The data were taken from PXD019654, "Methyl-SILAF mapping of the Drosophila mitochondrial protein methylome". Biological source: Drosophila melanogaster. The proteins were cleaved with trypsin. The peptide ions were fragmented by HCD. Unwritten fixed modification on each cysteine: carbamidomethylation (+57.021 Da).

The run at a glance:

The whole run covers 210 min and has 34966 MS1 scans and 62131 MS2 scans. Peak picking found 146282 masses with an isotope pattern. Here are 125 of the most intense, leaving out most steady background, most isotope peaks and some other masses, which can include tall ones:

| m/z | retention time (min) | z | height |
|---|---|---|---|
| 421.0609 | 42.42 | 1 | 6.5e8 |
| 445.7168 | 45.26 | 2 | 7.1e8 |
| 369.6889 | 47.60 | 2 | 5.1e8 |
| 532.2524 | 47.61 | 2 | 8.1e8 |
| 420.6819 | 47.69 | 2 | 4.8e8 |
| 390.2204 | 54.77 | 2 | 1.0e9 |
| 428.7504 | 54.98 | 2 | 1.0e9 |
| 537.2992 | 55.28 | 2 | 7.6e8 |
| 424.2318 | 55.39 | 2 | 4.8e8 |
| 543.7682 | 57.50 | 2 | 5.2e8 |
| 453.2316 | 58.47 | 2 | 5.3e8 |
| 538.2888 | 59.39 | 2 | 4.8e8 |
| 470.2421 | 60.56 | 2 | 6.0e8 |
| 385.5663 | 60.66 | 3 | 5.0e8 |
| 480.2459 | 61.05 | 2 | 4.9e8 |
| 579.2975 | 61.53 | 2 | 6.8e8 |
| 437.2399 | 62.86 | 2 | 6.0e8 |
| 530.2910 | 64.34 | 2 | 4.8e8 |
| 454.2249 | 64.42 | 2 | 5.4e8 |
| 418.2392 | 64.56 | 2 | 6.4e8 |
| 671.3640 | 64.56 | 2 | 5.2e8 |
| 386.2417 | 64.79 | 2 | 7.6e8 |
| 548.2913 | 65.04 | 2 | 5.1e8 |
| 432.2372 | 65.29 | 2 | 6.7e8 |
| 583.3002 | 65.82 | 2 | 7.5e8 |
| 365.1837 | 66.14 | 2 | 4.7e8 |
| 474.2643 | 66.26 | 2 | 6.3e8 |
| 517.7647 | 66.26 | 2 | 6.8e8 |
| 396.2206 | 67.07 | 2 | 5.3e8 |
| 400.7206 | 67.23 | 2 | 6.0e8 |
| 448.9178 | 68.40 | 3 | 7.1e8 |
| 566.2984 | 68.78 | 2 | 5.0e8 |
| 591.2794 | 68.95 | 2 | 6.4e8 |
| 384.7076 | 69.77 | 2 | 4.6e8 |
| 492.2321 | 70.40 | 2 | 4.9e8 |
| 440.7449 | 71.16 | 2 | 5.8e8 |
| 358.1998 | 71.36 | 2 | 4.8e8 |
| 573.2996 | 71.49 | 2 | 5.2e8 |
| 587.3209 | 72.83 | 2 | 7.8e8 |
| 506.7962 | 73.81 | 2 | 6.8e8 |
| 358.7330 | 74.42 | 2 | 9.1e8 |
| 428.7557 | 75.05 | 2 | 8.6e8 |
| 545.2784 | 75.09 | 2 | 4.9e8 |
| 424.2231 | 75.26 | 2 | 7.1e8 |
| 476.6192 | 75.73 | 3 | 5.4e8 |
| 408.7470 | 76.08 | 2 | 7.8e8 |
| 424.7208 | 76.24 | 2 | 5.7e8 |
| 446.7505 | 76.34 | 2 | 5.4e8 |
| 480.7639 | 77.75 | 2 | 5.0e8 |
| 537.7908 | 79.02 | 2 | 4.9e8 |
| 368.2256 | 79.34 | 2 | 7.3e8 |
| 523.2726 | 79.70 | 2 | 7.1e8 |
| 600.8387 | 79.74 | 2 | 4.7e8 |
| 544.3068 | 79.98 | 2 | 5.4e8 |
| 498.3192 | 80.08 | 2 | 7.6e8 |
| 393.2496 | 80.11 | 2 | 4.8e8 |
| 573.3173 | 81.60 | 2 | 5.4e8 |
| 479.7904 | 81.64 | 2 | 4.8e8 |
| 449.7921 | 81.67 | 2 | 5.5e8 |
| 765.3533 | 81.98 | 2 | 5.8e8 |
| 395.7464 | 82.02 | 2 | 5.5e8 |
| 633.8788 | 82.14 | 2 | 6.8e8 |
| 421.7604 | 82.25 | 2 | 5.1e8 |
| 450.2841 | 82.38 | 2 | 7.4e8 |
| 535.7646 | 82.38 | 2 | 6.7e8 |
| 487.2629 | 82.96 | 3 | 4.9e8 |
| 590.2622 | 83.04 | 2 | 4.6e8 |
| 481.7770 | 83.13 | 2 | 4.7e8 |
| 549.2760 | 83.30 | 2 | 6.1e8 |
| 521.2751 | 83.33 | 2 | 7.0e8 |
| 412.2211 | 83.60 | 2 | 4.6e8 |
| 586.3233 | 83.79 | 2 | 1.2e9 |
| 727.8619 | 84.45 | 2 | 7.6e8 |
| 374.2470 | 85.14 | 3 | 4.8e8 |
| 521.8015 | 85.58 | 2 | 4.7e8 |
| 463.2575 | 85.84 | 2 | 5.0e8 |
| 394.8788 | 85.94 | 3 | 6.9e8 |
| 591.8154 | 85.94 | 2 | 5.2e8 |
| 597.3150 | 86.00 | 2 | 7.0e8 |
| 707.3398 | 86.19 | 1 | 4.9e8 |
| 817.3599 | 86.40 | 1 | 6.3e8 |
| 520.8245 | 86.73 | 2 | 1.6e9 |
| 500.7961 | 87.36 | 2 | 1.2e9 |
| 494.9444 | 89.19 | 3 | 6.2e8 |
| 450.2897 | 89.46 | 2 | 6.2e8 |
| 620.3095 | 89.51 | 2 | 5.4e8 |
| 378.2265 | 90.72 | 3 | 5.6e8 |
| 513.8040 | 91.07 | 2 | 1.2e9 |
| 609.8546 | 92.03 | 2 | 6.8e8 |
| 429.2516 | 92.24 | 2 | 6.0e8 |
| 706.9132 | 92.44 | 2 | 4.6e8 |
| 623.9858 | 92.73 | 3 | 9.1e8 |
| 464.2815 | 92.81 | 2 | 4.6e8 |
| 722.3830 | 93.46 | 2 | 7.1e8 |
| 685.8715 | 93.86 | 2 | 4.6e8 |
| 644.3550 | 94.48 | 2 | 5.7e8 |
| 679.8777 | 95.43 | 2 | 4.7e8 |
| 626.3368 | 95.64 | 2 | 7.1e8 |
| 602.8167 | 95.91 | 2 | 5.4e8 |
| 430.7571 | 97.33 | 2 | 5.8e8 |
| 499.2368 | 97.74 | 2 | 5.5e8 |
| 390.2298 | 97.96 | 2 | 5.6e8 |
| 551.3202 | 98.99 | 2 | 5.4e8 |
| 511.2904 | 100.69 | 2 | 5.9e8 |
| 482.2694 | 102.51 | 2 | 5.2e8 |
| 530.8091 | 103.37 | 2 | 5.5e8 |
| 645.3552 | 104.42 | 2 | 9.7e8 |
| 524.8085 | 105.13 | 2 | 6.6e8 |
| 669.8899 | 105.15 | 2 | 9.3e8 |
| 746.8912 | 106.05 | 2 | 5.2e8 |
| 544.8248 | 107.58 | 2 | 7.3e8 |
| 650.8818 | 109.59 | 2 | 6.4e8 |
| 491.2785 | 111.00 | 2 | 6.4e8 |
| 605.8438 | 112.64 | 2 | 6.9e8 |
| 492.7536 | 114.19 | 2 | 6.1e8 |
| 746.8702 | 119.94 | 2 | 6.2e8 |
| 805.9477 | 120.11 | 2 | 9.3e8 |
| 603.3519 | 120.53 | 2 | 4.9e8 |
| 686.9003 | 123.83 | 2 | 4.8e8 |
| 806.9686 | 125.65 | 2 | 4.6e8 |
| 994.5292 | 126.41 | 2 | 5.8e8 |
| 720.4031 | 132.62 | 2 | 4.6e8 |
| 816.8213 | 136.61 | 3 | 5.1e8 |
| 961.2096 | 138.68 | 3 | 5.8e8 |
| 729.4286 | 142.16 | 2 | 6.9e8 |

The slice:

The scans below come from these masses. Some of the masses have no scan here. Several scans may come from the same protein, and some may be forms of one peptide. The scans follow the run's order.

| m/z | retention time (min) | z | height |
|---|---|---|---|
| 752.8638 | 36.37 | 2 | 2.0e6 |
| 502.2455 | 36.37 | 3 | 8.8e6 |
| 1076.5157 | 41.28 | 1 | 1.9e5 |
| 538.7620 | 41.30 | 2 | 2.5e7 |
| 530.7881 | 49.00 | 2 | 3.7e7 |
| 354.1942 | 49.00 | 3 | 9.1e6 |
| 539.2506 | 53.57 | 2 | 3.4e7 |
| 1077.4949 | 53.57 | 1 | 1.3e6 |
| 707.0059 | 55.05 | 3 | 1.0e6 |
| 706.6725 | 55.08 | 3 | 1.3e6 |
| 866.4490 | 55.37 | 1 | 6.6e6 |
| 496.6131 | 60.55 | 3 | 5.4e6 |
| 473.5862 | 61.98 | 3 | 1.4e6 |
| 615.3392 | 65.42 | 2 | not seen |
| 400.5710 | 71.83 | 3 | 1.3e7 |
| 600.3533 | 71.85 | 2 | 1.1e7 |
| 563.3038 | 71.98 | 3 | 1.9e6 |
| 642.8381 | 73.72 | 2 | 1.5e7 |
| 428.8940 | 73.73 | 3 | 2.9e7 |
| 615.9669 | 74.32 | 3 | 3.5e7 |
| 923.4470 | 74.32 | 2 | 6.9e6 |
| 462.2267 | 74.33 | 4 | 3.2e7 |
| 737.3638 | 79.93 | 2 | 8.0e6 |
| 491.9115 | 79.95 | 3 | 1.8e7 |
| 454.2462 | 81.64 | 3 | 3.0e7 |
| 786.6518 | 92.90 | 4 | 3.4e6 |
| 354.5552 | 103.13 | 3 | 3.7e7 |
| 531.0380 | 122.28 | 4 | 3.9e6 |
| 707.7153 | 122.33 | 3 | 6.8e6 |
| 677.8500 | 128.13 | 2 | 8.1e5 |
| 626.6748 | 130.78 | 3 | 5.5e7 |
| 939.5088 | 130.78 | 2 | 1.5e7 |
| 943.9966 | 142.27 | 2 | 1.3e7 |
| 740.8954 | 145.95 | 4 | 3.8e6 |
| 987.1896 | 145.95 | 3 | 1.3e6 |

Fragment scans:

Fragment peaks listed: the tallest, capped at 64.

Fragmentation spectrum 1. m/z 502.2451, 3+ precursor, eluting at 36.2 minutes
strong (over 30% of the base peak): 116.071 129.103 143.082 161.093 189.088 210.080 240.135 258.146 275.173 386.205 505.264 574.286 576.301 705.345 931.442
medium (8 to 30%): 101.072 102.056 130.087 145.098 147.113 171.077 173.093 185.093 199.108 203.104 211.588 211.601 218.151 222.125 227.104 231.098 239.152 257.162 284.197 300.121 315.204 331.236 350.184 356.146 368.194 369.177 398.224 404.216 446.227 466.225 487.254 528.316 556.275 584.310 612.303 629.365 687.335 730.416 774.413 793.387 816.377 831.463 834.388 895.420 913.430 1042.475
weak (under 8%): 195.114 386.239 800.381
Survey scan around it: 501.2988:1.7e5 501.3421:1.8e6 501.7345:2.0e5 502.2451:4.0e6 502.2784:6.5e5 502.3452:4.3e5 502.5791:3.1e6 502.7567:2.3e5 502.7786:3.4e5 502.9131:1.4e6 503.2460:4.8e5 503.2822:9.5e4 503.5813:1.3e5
Fragment matches:
mz,ion
101.07,imm. Q
102.06,imm. E
129.10,y1-H2O
130.09,y1-NH3
145.10,int(AT-CO)
147.11,y1
161.09,a2
171.08,b2-H2O
173.09,int(AT)
189.09,b2
199.11,int(PE-CO)
203.10,int(TE-CO)
227.10,int(PE)
231.10,int(TE)
257.16,y2-H2O
258.15,y2-NH3
275.17,y2
300.12,b3-H2O
356.15,int(PEE)
386.21,y3-H2O
404.22,y3
446.23,b4
466.23,y8^2
487.25,y4-H2O
505.26,y4
556.28,b5-H2O
574.29,b5
576.30,y5
687.34,y6-H2O
705.35,y6
800.38,b7
816.38,y7-H2O
834.39,y7
913.43,y8-H2O
931.44,y8
1042.48,y9-NH3
Interpretation: STEKQPEEATEQK [secure]
From: GrpE protein homolog, mitochondrial (Roe1, P48604)

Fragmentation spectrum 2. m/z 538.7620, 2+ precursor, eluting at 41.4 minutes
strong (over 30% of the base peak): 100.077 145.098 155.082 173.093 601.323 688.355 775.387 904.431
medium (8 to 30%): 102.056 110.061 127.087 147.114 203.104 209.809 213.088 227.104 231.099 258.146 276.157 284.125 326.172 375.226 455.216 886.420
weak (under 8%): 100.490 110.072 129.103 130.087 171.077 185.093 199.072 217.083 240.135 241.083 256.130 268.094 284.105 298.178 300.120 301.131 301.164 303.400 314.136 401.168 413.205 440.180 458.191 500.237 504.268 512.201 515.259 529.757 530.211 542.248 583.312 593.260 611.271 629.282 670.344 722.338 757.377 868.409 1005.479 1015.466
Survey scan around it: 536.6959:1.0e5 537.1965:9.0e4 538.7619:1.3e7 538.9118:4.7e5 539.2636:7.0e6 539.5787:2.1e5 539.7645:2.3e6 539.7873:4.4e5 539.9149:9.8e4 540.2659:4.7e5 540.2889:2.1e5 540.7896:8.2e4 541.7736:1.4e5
Fragment matches:
mz,ion
102.06,imm. E
129.10,y1-H2O
130.09,y1-NH3
145.10,a2
147.11,y1
155.08,b2-H2O
173.09,b2
185.09,int(SP)
199.07,int(ES-H2O)
203.10,int(TE-CO)
213.09,int(TE-H2O)
217.08,int(ES)
227.10,int(PE)
231.10,int(TE)
258.15,y2-H2O
276.16,y2
284.13,b3-H2O
301.16,y5^2
314.14,int(SPE)
326.17,int(PEV)
375.23,y3
401.17,int(ESSP)
413.21,int(SPEV)
455.22,int(PEVE)
458.19,b5-H2O
504.27,y4
529.76,p-H2O^2
583.31,y5-H2O
601.32,y5
670.34,y6-H2O
688.36,y6
757.38,y7-H2O
775.39,y7
886.42,y8-H2O
904.43,y8
1005.48,y9
Interpretation: ATESSPEVEK [secure]
From: GrpE protein homolog, mitochondrial (Roe1, P48604)

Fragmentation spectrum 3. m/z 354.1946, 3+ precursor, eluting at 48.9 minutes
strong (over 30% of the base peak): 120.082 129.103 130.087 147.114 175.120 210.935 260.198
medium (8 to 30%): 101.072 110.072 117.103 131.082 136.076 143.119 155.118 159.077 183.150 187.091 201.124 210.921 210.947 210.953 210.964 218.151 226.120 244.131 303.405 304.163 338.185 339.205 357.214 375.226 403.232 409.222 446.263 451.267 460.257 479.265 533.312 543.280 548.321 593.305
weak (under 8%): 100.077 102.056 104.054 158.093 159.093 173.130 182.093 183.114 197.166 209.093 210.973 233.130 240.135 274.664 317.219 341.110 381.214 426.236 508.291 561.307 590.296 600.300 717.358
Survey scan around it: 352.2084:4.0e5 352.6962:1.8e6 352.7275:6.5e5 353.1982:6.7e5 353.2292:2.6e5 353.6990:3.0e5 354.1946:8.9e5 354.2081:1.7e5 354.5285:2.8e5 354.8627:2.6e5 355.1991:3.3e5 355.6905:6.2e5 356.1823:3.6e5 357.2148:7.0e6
Fragment matches:
mz,ion
129.10,y1-H2O
130.09,y1-NH3
147.11,y1
226.12,b2-H2O
244.13,b2
260.20,y2
339.21,b3-H2O
357.21,b3
375.23,y3
409.22,y8^2
426.24,b4-H2O
446.26,y4
543.28,y5-NH3
600.30,y6-NH3
Interpretation: DKLSGNADLK [secure]
From: GrpE protein homolog, mitochondrial (Roe1, P48604)

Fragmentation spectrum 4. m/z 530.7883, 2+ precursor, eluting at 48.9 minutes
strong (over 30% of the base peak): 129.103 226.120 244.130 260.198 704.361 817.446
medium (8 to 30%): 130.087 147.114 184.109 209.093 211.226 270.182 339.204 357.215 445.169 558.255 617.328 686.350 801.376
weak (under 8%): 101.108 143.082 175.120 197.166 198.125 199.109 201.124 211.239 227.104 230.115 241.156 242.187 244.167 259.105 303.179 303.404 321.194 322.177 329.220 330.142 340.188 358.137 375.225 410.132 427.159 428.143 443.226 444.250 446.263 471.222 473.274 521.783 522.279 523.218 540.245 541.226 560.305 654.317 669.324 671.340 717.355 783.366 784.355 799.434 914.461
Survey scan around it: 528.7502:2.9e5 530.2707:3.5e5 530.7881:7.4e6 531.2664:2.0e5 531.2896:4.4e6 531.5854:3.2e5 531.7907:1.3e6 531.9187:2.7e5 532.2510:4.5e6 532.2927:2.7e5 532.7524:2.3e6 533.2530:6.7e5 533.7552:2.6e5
The same neutral mass as scan 3, at another charge and at about the same time. The peaks in common include scan 3's b2, b3, y1, y2, y3 and y4.
Fragment matches:
mz,ion
101.11,imm. K
129.10,y1-H2O
130.09,y1-NH3
147.11,y1
201.12,int(LS)
226.12,b2-H2O
227.10,b2-NH3
242.19,y2-H2O
244.13,b2
259.11,int(SGN)
260.20,y2
329.22,a3
330.14,int(SGNA)
339.20,b3-H2O
340.19,b3-NH3
357.22,b3
358.14,int(GNAD)
375.23,y3
444.25,b4
446.26,y4
473.27,y9^2
521.78,p-H2O^2
522.28,p-NH3^2
560.31,y5
617.33,y6
669.32,b7-NH3
686.35,b7
704.36,y7
783.37,b8-H2O
784.36,b8-NH3
799.43,y8-H2O
801.38,b8
817.45,y8
914.46,b9
Interpretation: DKLSGNADLK [secure]
From: GrpE protein homolog, mitochondrial (Roe1, P48604)

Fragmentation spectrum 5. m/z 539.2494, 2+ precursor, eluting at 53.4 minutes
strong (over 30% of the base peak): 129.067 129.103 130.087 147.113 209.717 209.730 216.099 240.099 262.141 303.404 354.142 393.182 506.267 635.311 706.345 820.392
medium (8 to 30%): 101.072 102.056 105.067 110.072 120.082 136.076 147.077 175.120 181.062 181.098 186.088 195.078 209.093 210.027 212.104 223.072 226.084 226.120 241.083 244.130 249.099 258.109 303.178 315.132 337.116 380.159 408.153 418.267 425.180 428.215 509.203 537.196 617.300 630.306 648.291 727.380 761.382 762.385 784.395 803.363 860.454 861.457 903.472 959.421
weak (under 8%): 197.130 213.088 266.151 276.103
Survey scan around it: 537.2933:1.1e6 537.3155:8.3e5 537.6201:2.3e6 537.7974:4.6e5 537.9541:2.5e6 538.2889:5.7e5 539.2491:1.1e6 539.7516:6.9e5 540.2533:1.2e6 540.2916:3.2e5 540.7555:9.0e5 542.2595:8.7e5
Fragment matches:
mz,ion
101.07,imm. Q
102.06,a1
129.10,y1-H2O
130.09,y1-NH3
147.11,y1
186.09,int(NA)
240.10,b2-H2O
241.08,b2-NH3
244.13,y2-H2O
258.11,b2
262.14,y2
315.13,int(NAE)
354.14,b3-H2O
393.18,y3
425.18,b4-H2O
428.22,int(NAEL)
506.27,y4
617.30,y5-H2O
635.31,y5
706.35,y6
803.36,y7-NH3
820.39,y7
Interpretation: EQNAELMDK [secure]
From: GrpE protein homolog, mitochondrial (Roe1, P48604)

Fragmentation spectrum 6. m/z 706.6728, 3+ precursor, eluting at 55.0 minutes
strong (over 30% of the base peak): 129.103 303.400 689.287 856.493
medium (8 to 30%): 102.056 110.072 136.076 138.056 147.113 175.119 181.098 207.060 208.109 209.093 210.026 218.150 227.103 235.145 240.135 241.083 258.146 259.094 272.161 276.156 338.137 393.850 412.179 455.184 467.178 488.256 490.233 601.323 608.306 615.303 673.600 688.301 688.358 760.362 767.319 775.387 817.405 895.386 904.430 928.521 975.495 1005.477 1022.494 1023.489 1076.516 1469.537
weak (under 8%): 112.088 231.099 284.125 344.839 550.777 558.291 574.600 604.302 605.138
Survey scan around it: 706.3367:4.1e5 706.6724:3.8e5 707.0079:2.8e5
Fragment matches:
mz,ion
102.06,imm. E
129.10,y1-H2O
147.11,y1
208.11,b2-H2O
209.09,b2-NH3
258.15,y2-H2O
276.16,y2
338.14,b3-NH3
467.18,b4-NH3
601.32,y5
688.36,y6
767.32,b7-H2O
775.39,y7
817.41,y15^2
895.39,b8-H2O
904.43,y8
1005.48,y9
1076.52,y10
Interpretation: QPEEATEQKATESSPEVEK via the M+1 peak [secure]
From: GrpE protein homolog, mitochondrial (Roe1, P48604)

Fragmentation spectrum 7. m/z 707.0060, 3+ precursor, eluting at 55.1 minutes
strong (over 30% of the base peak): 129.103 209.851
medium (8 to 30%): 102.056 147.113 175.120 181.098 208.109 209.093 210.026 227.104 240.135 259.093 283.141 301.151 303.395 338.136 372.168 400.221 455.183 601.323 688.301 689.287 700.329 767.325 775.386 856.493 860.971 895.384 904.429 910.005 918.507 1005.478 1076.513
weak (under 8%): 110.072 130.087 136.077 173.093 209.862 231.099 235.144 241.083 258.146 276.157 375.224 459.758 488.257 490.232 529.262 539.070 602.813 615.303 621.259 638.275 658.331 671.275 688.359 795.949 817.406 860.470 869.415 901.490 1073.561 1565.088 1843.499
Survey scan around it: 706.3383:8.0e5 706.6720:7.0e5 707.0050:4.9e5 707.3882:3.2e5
Fragment matches:
mz,ion
102.06,imm. E
129.10,y1-H2O
130.09,y1-NH3
147.11,y1
208.11,b2-H2O
209.09,b2-NH3
258.15,y2-H2O
276.16,y2
338.14,b3-NH3
375.22,y3
601.32,y5
602.81,y11^2
638.28,b6-H2O
658.33,y12-NH3^2
688.36,y6
700.33,p-H2O^3
767.33,b7-H2O
775.39,y7
817.41,y15^2
895.38,b8-H2O
904.43,y8
1005.48,y9
1076.51,y10
Interpretation: QPEEATEQKATESSPEVEK via the M+2 peak [secure]
From: GrpE protein homolog, mitochondrial (Roe1, P48604)

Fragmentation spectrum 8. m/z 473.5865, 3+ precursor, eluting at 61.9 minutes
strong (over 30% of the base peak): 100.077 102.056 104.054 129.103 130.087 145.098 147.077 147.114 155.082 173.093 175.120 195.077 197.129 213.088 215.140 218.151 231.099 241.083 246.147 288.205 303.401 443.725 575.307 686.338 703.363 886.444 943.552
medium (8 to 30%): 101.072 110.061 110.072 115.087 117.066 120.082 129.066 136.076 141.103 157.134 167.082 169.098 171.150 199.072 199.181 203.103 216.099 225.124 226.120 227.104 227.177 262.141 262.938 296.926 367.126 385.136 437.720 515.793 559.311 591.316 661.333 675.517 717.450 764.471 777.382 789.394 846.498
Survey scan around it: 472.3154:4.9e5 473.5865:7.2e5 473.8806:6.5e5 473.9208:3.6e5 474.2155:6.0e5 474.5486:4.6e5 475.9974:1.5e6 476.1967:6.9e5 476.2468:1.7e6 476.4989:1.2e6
Relative to scan 2, the neutral mass is about 342.23 Da heavier. Recurring here: scan 2's b2 and y1. Moved by the same mass: that scan's y3 to 717.45 (y6 here), y4 to 846.50 (y7 here), y5 to 943.55 (y8 here).
Fragment matches:
mz,ion
102.06,imm. E
129.10,y1-H2O
130.09,y1-NH3
145.10,a2
147.11,y1
155.08,b2-H2O
173.09,b2
515.79,y9^2
559.31,y10^2
717.45,y6
846.50,y7
943.55,y8
Interpretation: ATESSPEVEKLTK [secure]
From: GrpE protein homolog, mitochondrial (Roe1, P48604)

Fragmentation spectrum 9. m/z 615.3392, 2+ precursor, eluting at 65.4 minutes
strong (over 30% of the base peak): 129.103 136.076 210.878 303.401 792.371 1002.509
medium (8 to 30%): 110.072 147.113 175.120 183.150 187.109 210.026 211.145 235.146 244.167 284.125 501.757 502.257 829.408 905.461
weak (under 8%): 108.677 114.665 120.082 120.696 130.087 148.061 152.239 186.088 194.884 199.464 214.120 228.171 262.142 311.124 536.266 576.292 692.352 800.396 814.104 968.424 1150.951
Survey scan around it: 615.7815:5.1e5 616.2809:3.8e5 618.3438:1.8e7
Fragment matches:
mz,ion
175.12,y1
211.15,b2-NH3
228.17,b2
501.76,y8^2
502.26,y8^2 13C
576.29,y4
792.37,y6
905.46,y7
1002.51,y8
Interpretation: KVPLSECQLR [secure]
From: Ras-related protein Ral-a (Rala, P48555)

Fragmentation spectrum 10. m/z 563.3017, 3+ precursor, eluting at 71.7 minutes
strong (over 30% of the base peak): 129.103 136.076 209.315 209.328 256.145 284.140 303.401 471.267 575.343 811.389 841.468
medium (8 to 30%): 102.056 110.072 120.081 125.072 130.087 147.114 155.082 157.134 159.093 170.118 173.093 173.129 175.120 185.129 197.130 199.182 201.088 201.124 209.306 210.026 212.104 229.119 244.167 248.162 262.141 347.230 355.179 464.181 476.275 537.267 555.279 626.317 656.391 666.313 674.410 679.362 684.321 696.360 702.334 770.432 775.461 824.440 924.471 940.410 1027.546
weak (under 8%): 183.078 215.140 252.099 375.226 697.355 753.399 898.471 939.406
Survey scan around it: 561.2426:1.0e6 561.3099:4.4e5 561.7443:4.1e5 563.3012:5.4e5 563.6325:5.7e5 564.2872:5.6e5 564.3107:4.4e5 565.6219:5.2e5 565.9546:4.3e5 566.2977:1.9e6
Fragment matches:
mz,ion
102.06,a1
129.10,y1-H2O
130.09,y1-NH3
147.11,y1
248.16,y2
347.23,y3
476.28,y4
555.28,b5-H2O
575.34,y5
674.41,y6
684.32,b6-H2O
702.33,b6
775.46,y7
Interpretation: EDKTVEPNTVVEVTK [secure]
From: GrpE protein homolog, mitochondrial (Roe1, P48604)
Another precursor seems to contribute: EAIDGTYIDK, 2+, precursor 562.78. Ions: b2 201.09, y2 262.14, y3 375.23, y6 696.36, y7 811.39, y8 924.47

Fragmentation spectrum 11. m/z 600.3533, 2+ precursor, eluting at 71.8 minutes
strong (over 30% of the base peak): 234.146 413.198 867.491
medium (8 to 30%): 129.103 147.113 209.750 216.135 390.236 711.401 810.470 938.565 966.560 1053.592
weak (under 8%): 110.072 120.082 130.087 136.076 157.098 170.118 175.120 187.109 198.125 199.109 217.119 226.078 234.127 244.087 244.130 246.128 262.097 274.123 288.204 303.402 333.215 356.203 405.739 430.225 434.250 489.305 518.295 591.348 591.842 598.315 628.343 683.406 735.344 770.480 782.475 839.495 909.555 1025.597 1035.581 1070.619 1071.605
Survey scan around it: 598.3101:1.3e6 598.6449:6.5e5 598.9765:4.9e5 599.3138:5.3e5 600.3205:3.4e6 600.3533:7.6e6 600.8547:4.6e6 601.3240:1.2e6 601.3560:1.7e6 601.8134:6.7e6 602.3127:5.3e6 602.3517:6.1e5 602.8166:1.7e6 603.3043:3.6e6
Fragment matches:
mz,ion
129.10,y1-H2O
130.09,y1-NH3
147.11,y1
157.10,int(VG)
187.11,int(VS)
216.14,y2-H2O
217.12,y2-NH3
234.15,y2
244.13,int(GVS)
246.13,a2
274.12,b2
333.22,y3
356.20,b6^2
390.24,y4
405.74,b7^2
413.20,b3-NH3
430.23,b3
434.25,b8^2
489.31,y5
518.30,b10-H2O^2
591.35,p-H2O^2
591.84,p-NH3^2
598.32,b5
683.41,a6
711.40,b6
770.48,y8
782.48,a7
810.47,b7
839.50,a8
867.49,b8
909.56,y9-NH3
938.57,a9
966.56,b9
1025.60,a10
1035.58,b10-H2O
1053.59,b10
Interpretation: CIRPALVGVSK [secure]
From: GrpE protein homolog, mitochondrial (Roe1, P48604)

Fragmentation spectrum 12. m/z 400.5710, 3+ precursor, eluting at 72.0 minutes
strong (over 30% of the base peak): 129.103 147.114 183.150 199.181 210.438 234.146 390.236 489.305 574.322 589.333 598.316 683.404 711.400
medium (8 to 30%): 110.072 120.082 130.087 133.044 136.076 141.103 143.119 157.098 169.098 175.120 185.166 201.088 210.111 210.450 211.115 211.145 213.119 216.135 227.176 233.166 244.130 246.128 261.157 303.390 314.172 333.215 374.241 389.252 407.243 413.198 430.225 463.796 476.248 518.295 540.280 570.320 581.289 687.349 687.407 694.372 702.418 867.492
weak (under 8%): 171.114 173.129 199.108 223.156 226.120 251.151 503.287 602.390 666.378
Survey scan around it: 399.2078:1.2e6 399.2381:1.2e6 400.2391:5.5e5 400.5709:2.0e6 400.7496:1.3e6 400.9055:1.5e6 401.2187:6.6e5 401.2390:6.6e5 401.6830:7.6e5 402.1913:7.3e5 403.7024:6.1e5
Same neutral mass as scan 11, at another charge and at about the same time. Recurring here: scan 11's b5, b6, b8, y1, y2, y3, y4 and y5.
Fragment matches:
mz,ion
129.10,y1-H2O
130.09,y1-NH3
133.04,a1
141.10,int(PA-CO)
147.11,y1
157.10,int(VG)
169.10,int(PA)
216.14,y2-H2O
226.12,int(GVS-H2O)
234.15,y2
244.13,int(GVS)
246.13,a2
333.22,y3
390.24,y4
413.20,b3-NH3
430.23,b3
463.80,y9^2
489.31,y5
518.30,b10-H2O^2
570.32,a5
581.29,b5-NH3
598.32,b5
602.39,y6
683.40,a6
694.37,b6-NH3
711.40,b6
867.49,b8
Interpretation: CIRPALVGVSK [secure]
From: GrpE protein homolog, mitochondrial (Roe1, P48604)

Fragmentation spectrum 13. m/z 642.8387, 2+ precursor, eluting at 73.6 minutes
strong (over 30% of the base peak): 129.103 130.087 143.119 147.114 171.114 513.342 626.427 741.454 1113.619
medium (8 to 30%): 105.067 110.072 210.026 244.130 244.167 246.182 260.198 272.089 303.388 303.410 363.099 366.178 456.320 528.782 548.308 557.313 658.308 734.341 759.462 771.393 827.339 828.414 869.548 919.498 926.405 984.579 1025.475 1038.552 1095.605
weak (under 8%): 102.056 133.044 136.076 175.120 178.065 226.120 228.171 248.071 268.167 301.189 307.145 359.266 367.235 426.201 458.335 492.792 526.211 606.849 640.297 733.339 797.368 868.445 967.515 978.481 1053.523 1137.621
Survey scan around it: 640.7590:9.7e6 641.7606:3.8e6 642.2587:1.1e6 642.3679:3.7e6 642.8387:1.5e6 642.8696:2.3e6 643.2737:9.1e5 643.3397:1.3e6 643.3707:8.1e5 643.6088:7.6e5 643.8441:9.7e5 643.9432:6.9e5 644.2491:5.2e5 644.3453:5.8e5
Fragment matches:
mz,ion
110.07,imm. H
129.10,y1-H2O
130.09,y1-NH3
133.04,imm. C(cam)
147.11,y1
260.20,y2
359.27,y3
366.18,b3
458.34,y4
526.21,b4
528.78,y9^2
741.45,y7-H2O
759.46,y7
827.34,b7
919.50,y8
926.41,b8
1025.48,b9
1038.55,y9-H2O
Interpretation: LDHCVSDVVIK [favoured]

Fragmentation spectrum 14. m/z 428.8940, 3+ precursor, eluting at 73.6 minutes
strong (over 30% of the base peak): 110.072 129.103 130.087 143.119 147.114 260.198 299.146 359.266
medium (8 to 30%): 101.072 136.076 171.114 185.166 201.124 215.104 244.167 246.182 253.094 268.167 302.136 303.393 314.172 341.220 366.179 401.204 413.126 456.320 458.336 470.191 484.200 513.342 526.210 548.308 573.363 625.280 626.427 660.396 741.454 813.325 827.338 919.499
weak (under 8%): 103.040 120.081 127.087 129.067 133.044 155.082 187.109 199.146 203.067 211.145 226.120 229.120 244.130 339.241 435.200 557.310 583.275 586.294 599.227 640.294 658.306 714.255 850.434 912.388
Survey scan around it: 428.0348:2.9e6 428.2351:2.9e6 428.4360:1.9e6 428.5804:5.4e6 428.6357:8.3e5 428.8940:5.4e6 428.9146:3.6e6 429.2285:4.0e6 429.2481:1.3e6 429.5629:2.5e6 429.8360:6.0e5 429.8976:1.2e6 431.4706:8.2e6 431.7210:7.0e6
Fragment matches:
mz,ion
110.07,imm. H
129.10,y1-H2O
130.09,y1-NH3
133.04,imm. C(cam)
147.11,y1
201.12,a2
229.12,b2
260.20,y2
302.14,int(VSD)
314.17,int(DVV)
359.27,y3
366.18,b3
401.20,int(VSDV)
413.13,int(DHC)
458.34,y4
484.20,int(HCVS)
526.21,b4
573.36,y5
586.29,y10^2
625.28,b5
660.40,y6
741.45,y7-H2O
827.34,b7
919.50,y8
Interpretation: LDHCVSDVVIK [favoured]

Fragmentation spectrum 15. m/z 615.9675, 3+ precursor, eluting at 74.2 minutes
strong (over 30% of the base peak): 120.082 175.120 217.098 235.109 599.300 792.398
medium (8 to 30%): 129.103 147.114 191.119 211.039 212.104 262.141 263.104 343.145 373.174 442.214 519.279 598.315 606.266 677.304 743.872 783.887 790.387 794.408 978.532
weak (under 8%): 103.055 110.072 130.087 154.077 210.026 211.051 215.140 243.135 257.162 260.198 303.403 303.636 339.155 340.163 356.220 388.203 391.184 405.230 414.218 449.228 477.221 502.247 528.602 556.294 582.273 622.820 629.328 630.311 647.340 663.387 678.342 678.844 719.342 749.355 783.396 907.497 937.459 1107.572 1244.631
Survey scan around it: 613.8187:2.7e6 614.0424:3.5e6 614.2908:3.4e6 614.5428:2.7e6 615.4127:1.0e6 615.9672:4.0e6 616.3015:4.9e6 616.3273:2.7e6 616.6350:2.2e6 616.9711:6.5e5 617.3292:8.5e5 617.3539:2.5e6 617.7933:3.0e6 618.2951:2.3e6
Fragment matches:
mz,ion
110.07,imm. H
120.08,imm. F
129.10,y1-H2O
130.09,y1-NH3
147.11,y1
212.10,int(PN)
235.11,a2
257.16,int(QK)
262.14,y2
263.10,b2
340.16,int(PNQ)
373.17,y3-H2O
391.18,y3
477.22,int(PNQH)
519.28,y4
528.60,y13^3
606.27,int(PNQHE)
622.82,y10^2
629.33,y5-H2O
630.31,y5-NH3
647.34,y5
677.30,int(PNQHEA)
678.34,y11-NH3^2
678.84,y11-NH3^2 13C
743.87,y12^2
783.40,y13-H2O^2
783.89,y13-NH3^2
792.40,y13^2
794.41,y6
907.50,y7
978.53,y8
1107.57,y9
1244.63,y10
Interpretation: FDPNQHEALFQKEDK [secure]
From: GrpE protein homolog, mitochondrial (Roe1, P48604)

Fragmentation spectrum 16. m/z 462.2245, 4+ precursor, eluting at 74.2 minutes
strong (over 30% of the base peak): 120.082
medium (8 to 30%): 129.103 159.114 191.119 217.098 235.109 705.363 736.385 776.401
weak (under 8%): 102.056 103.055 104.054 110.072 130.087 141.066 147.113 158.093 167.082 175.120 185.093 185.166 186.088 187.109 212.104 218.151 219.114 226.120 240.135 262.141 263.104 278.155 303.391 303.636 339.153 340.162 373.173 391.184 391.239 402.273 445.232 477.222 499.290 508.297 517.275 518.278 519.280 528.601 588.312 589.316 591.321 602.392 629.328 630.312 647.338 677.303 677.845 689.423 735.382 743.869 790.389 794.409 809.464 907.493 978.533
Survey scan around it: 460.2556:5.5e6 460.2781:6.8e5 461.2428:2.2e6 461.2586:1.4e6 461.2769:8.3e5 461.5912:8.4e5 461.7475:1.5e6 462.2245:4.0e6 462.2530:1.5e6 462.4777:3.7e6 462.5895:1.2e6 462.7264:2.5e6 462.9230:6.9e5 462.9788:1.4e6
Same neutral mass as scan 15, in a different charge state and at about the same time. The peaks in common include that scan's y3, y4, y5, y6, y7, y8, y12^2 and y13^3.
Fragment matches:
mz,ion
102.06,imm. E
110.07,imm. H
120.08,imm. F
129.10,y1-H2O
130.09,y1-NH3
147.11,y1
212.10,int(PN)
235.11,a2
262.14,y2
263.10,b2
340.16,int(PNQ)
373.17,y3-H2O
391.18,y3
477.22,int(PNQH)
519.28,y4
528.60,y13^3
629.33,y5-H2O
630.31,y5-NH3
647.34,y5
677.30,int(PNQHEA)
677.85,y11-H2O^2
743.87,y12^2
776.40,y6-H2O
794.41,y6
907.49,y7
978.53,y8
Interpretation: FDPNQHEALFQKEDK [probable]
From: GrpE protein homolog, mitochondrial (Roe1, P48604)

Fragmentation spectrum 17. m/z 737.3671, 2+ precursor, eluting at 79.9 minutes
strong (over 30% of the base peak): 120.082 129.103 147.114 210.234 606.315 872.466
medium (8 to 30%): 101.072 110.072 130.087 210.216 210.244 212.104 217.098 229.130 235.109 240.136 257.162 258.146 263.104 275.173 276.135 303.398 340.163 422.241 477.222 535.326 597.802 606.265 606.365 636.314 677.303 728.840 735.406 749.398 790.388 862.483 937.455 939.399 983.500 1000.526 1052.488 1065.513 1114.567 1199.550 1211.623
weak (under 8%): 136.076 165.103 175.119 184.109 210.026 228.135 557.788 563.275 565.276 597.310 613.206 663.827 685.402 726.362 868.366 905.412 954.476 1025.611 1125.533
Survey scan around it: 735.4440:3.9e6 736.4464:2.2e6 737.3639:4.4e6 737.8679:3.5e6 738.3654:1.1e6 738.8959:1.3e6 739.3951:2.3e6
Compared with scan 16, the neutral mass is about 372.15 Da lighter. The peaks in common include scan 16's b2 and y1. Moved by the same mass, divided by the ion's charge: that scan's y12^2 to 557.79 (y9^2 here).
Fragment matches:
mz,ion
101.07,imm. Q
110.07,imm. H
120.08,imm. F
129.10,y1-H2O
130.09,y1-NH3
147.11,y1
184.11,int(PN-CO)
212.10,int(PN)
235.11,a2
257.16,y2-H2O
258.15,y2-NH3
263.10,b2
275.17,y2
276.14,int(FQ)
340.16,int(PNQ)
422.24,y3
477.22,int(PNQH)
535.33,y4
557.79,y9^2
597.31,y10-H2O^2
597.80,y10-NH3^2
606.27,int(PNQHE)
606.32,y10^2
606.37,y5
663.83,y11^2
677.30,int(PNQHEA)
735.41,y6
868.37,b7
872.47,y7
939.40,b8
983.50,y8-NH3
1000.53,y8
1052.49,b9
1114.57,y9
1199.55,b10
1211.62,y10
Interpretation: FDPNQHEALFQK [secure]
From: GrpE protein homolog, mitochondrial (Roe1, P48604)

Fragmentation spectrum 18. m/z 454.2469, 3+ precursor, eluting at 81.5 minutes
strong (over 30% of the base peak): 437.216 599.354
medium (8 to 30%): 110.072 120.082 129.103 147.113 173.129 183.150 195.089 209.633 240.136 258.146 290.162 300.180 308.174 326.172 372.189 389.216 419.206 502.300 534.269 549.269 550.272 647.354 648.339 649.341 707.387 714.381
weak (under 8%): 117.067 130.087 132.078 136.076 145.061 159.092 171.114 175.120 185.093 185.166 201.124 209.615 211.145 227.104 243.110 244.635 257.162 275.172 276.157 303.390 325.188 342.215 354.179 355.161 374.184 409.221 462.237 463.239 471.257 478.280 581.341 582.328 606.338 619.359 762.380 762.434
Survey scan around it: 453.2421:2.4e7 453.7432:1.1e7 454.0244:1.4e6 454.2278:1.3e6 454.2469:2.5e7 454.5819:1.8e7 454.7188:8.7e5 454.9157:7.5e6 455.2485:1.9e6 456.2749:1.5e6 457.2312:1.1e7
Fragment matches:
mz,ion
110.07,imm. H
129.10,y1-H2O
130.09,y1-NH3
147.11,y1
171.11,int(GL)
183.15,int(PL-CO)
195.09,b2
211.15,int(PL)
227.10,int(EP)
243.11,int(NQ)
257.16,y2-H2O
258.15,y2-NH3
275.17,y2
290.16,b3-H2O
300.18,y5^2
308.17,b3
325.19,int(PIN)
326.17,int(PLD)
372.19,y3-NH3
389.22,y3
409.22,a4
419.21,b4-H2O
437.22,b4
502.30,y4
534.27,b5
582.33,y5-NH3
599.35,y5
619.36,a6
647.35,b6
714.38,y6
762.38,b7
Interpretation: HGLEPLDPINQK [secure]
From: GrpE protein homolog, mitochondrial (Roe1, P48604)

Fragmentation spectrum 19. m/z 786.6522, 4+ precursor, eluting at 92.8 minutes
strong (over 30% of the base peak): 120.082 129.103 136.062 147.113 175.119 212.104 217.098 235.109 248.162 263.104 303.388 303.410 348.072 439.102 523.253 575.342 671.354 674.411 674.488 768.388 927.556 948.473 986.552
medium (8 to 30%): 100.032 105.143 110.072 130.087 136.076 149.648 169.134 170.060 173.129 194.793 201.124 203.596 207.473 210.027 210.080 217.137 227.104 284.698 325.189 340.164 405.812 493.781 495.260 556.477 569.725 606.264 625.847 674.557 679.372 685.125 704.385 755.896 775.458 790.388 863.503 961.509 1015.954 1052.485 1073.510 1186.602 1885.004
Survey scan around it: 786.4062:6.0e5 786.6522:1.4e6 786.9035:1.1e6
Fragment matches:
mz,ion
110.07,imm. H
120.08,imm. F
129.10,y1-H2O
130.09,y1-NH3
147.11,y1
235.11,a2
248.16,y2
263.10,b2
340.16,int(PNQ)
493.78,y9^2
575.34,y5
606.26,int(PNQHE)
674.41,y6
775.46,y7
986.55,y9
1052.49,b9
Interpretation: FDPNQHEALFQKEDKTVEPNTVVEVTK via the M+1 peak [probable]
From: GrpE protein homolog, mitochondrial (Roe1, P48604)

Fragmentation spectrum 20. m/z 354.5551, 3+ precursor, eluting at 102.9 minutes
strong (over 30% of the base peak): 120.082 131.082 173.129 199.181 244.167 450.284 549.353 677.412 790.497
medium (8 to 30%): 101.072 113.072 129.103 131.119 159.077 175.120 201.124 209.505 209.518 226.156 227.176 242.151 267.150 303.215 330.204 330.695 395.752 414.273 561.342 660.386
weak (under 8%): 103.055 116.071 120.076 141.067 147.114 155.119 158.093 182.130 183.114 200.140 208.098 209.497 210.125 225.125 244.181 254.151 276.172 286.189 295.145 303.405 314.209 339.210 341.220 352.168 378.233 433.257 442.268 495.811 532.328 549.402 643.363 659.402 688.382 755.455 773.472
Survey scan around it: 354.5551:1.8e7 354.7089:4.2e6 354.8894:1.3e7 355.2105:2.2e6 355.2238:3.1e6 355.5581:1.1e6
Fragment matches:
mz,ion
101.07,imm. Q
120.08,imm. F
131.08,a2
141.07,b2-H2O
158.09,y1-NH3
159.08,b2
173.13,int(SL-CO)
175.12,y1
183.11,int(SL-H2O)
199.18,int(LL-CO)
201.12,int(SL)
227.18,int(LL)
242.15,int(LQ)
244.17,a3
254.15,b3-H2O
276.17,int(FK)
286.19,y2-NH3
303.22,y2
314.21,int(SLL)
330.70,y5-NH3^2
339.21,y5^2
341.22,int(LQV)
395.75,y6^2
433.26,y3-NH3
442.27,int(SLLQ)
450.28,y3
495.81,y8^2
532.33,y4-NH3
549.35,y4
660.39,y5-NH3
677.41,y5
773.47,y6-NH3
790.50,y6
Interpretation: ASLLQVFKR [secure]
From: GrpE protein homolog, mitochondrial (Roe1, P48604)

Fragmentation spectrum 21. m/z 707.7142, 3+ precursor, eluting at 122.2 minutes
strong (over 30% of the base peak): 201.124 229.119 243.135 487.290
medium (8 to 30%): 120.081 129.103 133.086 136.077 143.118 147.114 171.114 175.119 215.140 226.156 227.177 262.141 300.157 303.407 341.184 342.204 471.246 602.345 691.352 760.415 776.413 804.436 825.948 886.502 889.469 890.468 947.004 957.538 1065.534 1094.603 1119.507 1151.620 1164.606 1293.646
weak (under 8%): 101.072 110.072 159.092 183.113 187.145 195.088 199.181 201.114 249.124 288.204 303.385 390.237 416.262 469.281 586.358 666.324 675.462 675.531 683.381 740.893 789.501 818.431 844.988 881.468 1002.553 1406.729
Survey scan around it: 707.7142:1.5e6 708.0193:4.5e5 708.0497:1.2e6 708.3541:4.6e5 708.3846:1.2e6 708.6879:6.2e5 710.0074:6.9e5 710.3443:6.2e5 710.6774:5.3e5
Fragment matches:
mz,ion
101.07,imm. Q
110.07,imm. H
129.10,y1-H2O
143.12,int(VA-CO)
147.11,y1
171.11,int(VA)
187.15,int(TL-CO)
195.09,int(GH)
199.18,int(LL-CO)
201.12,a2
215.14,int(TL)
226.16,int(PK)
227.18,int(LL)
229.12,b2
243.14,int(LE)
262.14,y2
300.16,int(EVA)
341.18,int(PKD)
342.20,b3
390.24,y3
469.28,y4-H2O
471.25,b4
487.29,y4
586.36,y5
683.38,y13^2
740.89,y14^2
776.41,y15^2
825.95,y16^2
881.47,y17-H2O^2
886.50,y8
890.47,y17^2
947.00,y18^2
957.54,y9
1094.60,y10
1151.62,y11
Interpretation: DLLEVADTLGHATQAVPKDK [secure]
From: GrpE protein homolog, mitochondrial (Roe1, P48604)

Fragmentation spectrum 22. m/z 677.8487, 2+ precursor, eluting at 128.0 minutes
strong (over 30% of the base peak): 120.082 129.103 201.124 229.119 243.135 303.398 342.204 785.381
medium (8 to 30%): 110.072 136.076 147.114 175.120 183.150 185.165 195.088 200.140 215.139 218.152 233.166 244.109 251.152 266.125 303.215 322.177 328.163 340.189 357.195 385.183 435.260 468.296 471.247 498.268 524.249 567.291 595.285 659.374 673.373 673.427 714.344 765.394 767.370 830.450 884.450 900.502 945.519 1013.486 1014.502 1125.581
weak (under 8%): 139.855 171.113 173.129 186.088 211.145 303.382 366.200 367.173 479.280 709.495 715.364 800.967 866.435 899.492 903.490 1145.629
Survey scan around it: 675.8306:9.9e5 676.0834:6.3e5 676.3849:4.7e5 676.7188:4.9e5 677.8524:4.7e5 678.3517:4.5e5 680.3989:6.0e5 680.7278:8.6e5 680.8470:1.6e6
Compared with scan 21, the neutral mass is about 766.44 Da lighter. Recurring here: scan 21's b2, b3 and b4. Moved by the same mass: scan 21's y10 to 328.16 (y3 here), y11 to 385.18 (y4 here).
Fragment matches:
mz,ion
110.07,imm. H
201.12,a2
229.12,b2
266.13,int(GHA)
328.16,y3
342.20,b3
367.17,y4-H2O
385.18,y4
471.25,b4
498.27,y5
714.34,y7
767.37,y8-H2O
785.38,y8
866.44,y9-H2O
884.45,y9
1013.49,y10
Interpretation: DLLEVADTLGHAT [secure]
From: GrpE protein homolog, mitochondrial (Roe1, P48604)

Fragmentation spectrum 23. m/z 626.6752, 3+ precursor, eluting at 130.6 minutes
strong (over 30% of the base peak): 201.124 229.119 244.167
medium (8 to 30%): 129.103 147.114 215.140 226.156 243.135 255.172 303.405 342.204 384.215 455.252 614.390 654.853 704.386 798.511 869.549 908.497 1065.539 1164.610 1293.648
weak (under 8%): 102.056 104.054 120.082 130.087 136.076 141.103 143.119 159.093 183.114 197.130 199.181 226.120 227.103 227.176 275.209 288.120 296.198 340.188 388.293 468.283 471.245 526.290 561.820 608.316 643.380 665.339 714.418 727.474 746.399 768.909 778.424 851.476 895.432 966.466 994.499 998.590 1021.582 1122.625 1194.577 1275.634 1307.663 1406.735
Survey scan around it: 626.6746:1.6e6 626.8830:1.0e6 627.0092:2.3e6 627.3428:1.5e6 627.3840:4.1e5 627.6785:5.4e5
Relative to scan 21, the neutral mass is about 243.12 Da lighter. The peaks in common include that scan's b2, b3, b4 and y1. Shifted by that mass: scan 21's y4 to 244.17 (y2 here), y8 to 643.38 (y6 here), y9 to 714.42 (y7 here), y10 to 851.48 (y8 here), y11 to 908.50 (y9 here).
Fragment matches:
mz,ion
102.06,imm. E
129.10,y1-H2O
130.09,y1-NH3
147.11,y1
197.13,int(VP)
199.18,int(LL-CO)
201.12,a2
215.14,int(TL)
226.16,y2-H2O
227.18,int(LL)
229.12,b2
243.14,int(LE)
244.17,y2
288.12,int(ADT)
342.20,b3
471.25,b4
561.82,y11^2
643.38,y6
654.85,y13^2
704.39,y14^2
714.42,y7
768.91,y15^2
851.48,y8
908.50,y9
1021.58,y10
1122.63,y11
Interpretation: DLLEVADTLGHATQAVPK [secure]
From: GrpE protein homolog, mitochondrial (Roe1, P48604)

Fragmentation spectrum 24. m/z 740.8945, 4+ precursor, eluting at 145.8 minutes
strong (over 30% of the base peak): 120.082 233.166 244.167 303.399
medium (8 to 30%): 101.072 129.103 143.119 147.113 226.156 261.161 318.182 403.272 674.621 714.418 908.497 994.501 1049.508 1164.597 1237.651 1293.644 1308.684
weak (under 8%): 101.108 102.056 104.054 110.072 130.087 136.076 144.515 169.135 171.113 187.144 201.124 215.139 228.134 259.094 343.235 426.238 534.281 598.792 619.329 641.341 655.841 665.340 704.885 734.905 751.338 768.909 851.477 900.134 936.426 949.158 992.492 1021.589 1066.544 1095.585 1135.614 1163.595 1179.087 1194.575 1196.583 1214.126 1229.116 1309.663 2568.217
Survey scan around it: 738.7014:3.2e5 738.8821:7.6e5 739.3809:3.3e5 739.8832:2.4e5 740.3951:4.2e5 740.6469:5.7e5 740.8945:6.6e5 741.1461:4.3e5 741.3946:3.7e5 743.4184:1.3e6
Fragment matches:
mz,ion
101.07,imm. Q
101.11,imm. K
102.06,imm. E
110.07,imm. H
120.08,imm. F
129.10,y1-H2O
130.09,y1-NH3
143.12,int(GI-CO)
147.11,y1
171.11,int(GI)
187.14,int(TL-CO)
215.14,int(TL)
226.16,y2-H2O
233.17,a2
244.17,y2
261.16,b2
318.18,b3
343.24,y3
426.24,y8^2
598.79,b10^2
619.33,y12^2
714.42,y7
768.91,y15^2
851.48,y8
900.13,y25^3
908.50,y9
936.43,b8-NH3
949.16,y26^3
1021.59,y10
1196.58,b10
1237.65,y12
1308.68,y13
1309.66,b11
Interpretation: IFGIQSFCKDLLEVADTLGHATQAVPK via the M+2 peak [secure]
From: GrpE protein homolog, mitochondrial (Roe1, P48604)

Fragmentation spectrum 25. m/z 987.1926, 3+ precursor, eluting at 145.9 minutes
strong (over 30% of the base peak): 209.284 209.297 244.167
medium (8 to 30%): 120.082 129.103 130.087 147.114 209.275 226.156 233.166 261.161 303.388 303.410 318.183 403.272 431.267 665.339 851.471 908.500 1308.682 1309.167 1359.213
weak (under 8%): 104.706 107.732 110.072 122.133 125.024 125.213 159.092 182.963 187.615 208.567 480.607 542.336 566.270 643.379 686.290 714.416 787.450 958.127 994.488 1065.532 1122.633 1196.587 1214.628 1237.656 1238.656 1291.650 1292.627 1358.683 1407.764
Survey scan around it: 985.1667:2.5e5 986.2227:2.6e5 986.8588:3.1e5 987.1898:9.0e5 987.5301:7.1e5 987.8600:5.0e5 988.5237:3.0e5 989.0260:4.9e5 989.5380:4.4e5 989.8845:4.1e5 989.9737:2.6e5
Fragment matches:
mz,ion
110.07,imm. H
120.08,imm. F
129.10,y1-H2O
130.09,y1-NH3
147.11,y1
226.16,y2-H2O
233.17,a2
244.17,y2
261.16,b2
318.18,b3
403.27,a4
431.27,b4
542.34,y5
643.38,y6
714.42,y7
851.47,y8
908.50,y9
1122.63,y11
1196.59,b10
1237.66,y12
1238.66,y12 13C
1291.65,b11-H2O
1407.76,y14
Interpretation: IFGIQSFCKDLLEVADTLGHATQAVPK via the M+1 peak [secure]
From: GrpE protein homolog, mitochondrial (Roe1, P48604)

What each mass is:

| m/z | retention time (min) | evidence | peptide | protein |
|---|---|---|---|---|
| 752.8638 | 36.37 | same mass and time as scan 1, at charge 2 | STEKQPEEATEQK | Roe1 |
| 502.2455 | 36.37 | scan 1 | STEKQPEEATEQK | Roe1 |
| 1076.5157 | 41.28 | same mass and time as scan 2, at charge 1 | ATESSPEVEK | Roe1 |
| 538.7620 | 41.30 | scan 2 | ATESSPEVEK | Roe1 |
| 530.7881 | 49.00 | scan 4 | DKLSGNADLK | Roe1 |
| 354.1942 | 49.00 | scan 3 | DKLSGNADLK | Roe1 |
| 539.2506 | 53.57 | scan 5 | EQNAELMDK | Roe1 |
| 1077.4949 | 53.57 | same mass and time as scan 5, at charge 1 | EQNAELMDK | Roe1 |
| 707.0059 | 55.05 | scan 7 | QPEEATEQKATESSPEVEK via the M+2 peak | Roe1 |
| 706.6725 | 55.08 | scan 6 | QPEEATEQKATESSPEVEK via the M+1 peak | Roe1 |
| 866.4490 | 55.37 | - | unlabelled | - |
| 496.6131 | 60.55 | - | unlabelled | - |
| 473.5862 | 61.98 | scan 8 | ATESSPEVEKLTK | Roe1 |
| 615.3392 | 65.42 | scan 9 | KVPLSECQLR | Rala |
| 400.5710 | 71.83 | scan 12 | CIRPALVGVSK | Roe1 |
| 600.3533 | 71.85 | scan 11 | CIRPALVGVSK | Roe1 |
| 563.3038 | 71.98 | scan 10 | EDKTVEPNTVVEVTK | Roe1 |
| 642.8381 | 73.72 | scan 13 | LDHCVSDVVIK (uncertain) | - |
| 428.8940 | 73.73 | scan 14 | LDHCVSDVVIK (uncertain) | - |
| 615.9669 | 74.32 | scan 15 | FDPNQHEALFQKEDK | Roe1 |
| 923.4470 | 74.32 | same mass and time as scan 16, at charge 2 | FDPNQHEALFQKEDK | Roe1 |
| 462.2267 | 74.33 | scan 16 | FDPNQHEALFQKEDK | Roe1 |
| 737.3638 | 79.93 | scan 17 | FDPNQHEALFQK | Roe1 |
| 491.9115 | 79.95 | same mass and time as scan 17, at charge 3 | FDPNQHEALFQK | Roe1 |
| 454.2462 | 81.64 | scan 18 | HGLEPLDPINQK | Roe1 |
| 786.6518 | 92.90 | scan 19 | FDPNQHEALFQKEDKTVEPNTVVEVTK via the M+1 peak | Roe1 |
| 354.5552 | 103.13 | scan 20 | ASLLQVFKR | Roe1 |
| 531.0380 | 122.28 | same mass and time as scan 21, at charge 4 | DLLEVADTLGHATQAVPKDK | Roe1 |
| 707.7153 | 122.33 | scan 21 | DLLEVADTLGHATQAVPKDK | Roe1 |
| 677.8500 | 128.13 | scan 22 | DLLEVADTLGHAT | Roe1 |
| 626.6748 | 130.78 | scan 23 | DLLEVADTLGHATQAVPK | Roe1 |
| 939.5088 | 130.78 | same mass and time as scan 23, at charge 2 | DLLEVADTLGHATQAVPK | Roe1 |
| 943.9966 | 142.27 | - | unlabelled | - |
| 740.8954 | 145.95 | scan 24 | IFGIQSFCKDLLEVADTLGHATQAVPK via the M+2 peak | Roe1 |
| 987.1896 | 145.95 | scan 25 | IFGIQSFCKDLLEVADTLGHATQAVPK via the M+1 peak | Roe1 |

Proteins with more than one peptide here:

- Scans 1, 2, 3, 4, 5, 6, 7, 8, 10, 11, 12, 15, 16, 17, 18, 19, 20, 21, 22, 23, 24 and 25: 17 peptides of GrpE protein homolog, mitochondrial (Roe1, P48604). These scans cover residues 35-60, 67-75, 99-135, 146-193 and 202-212 of its 213 residues.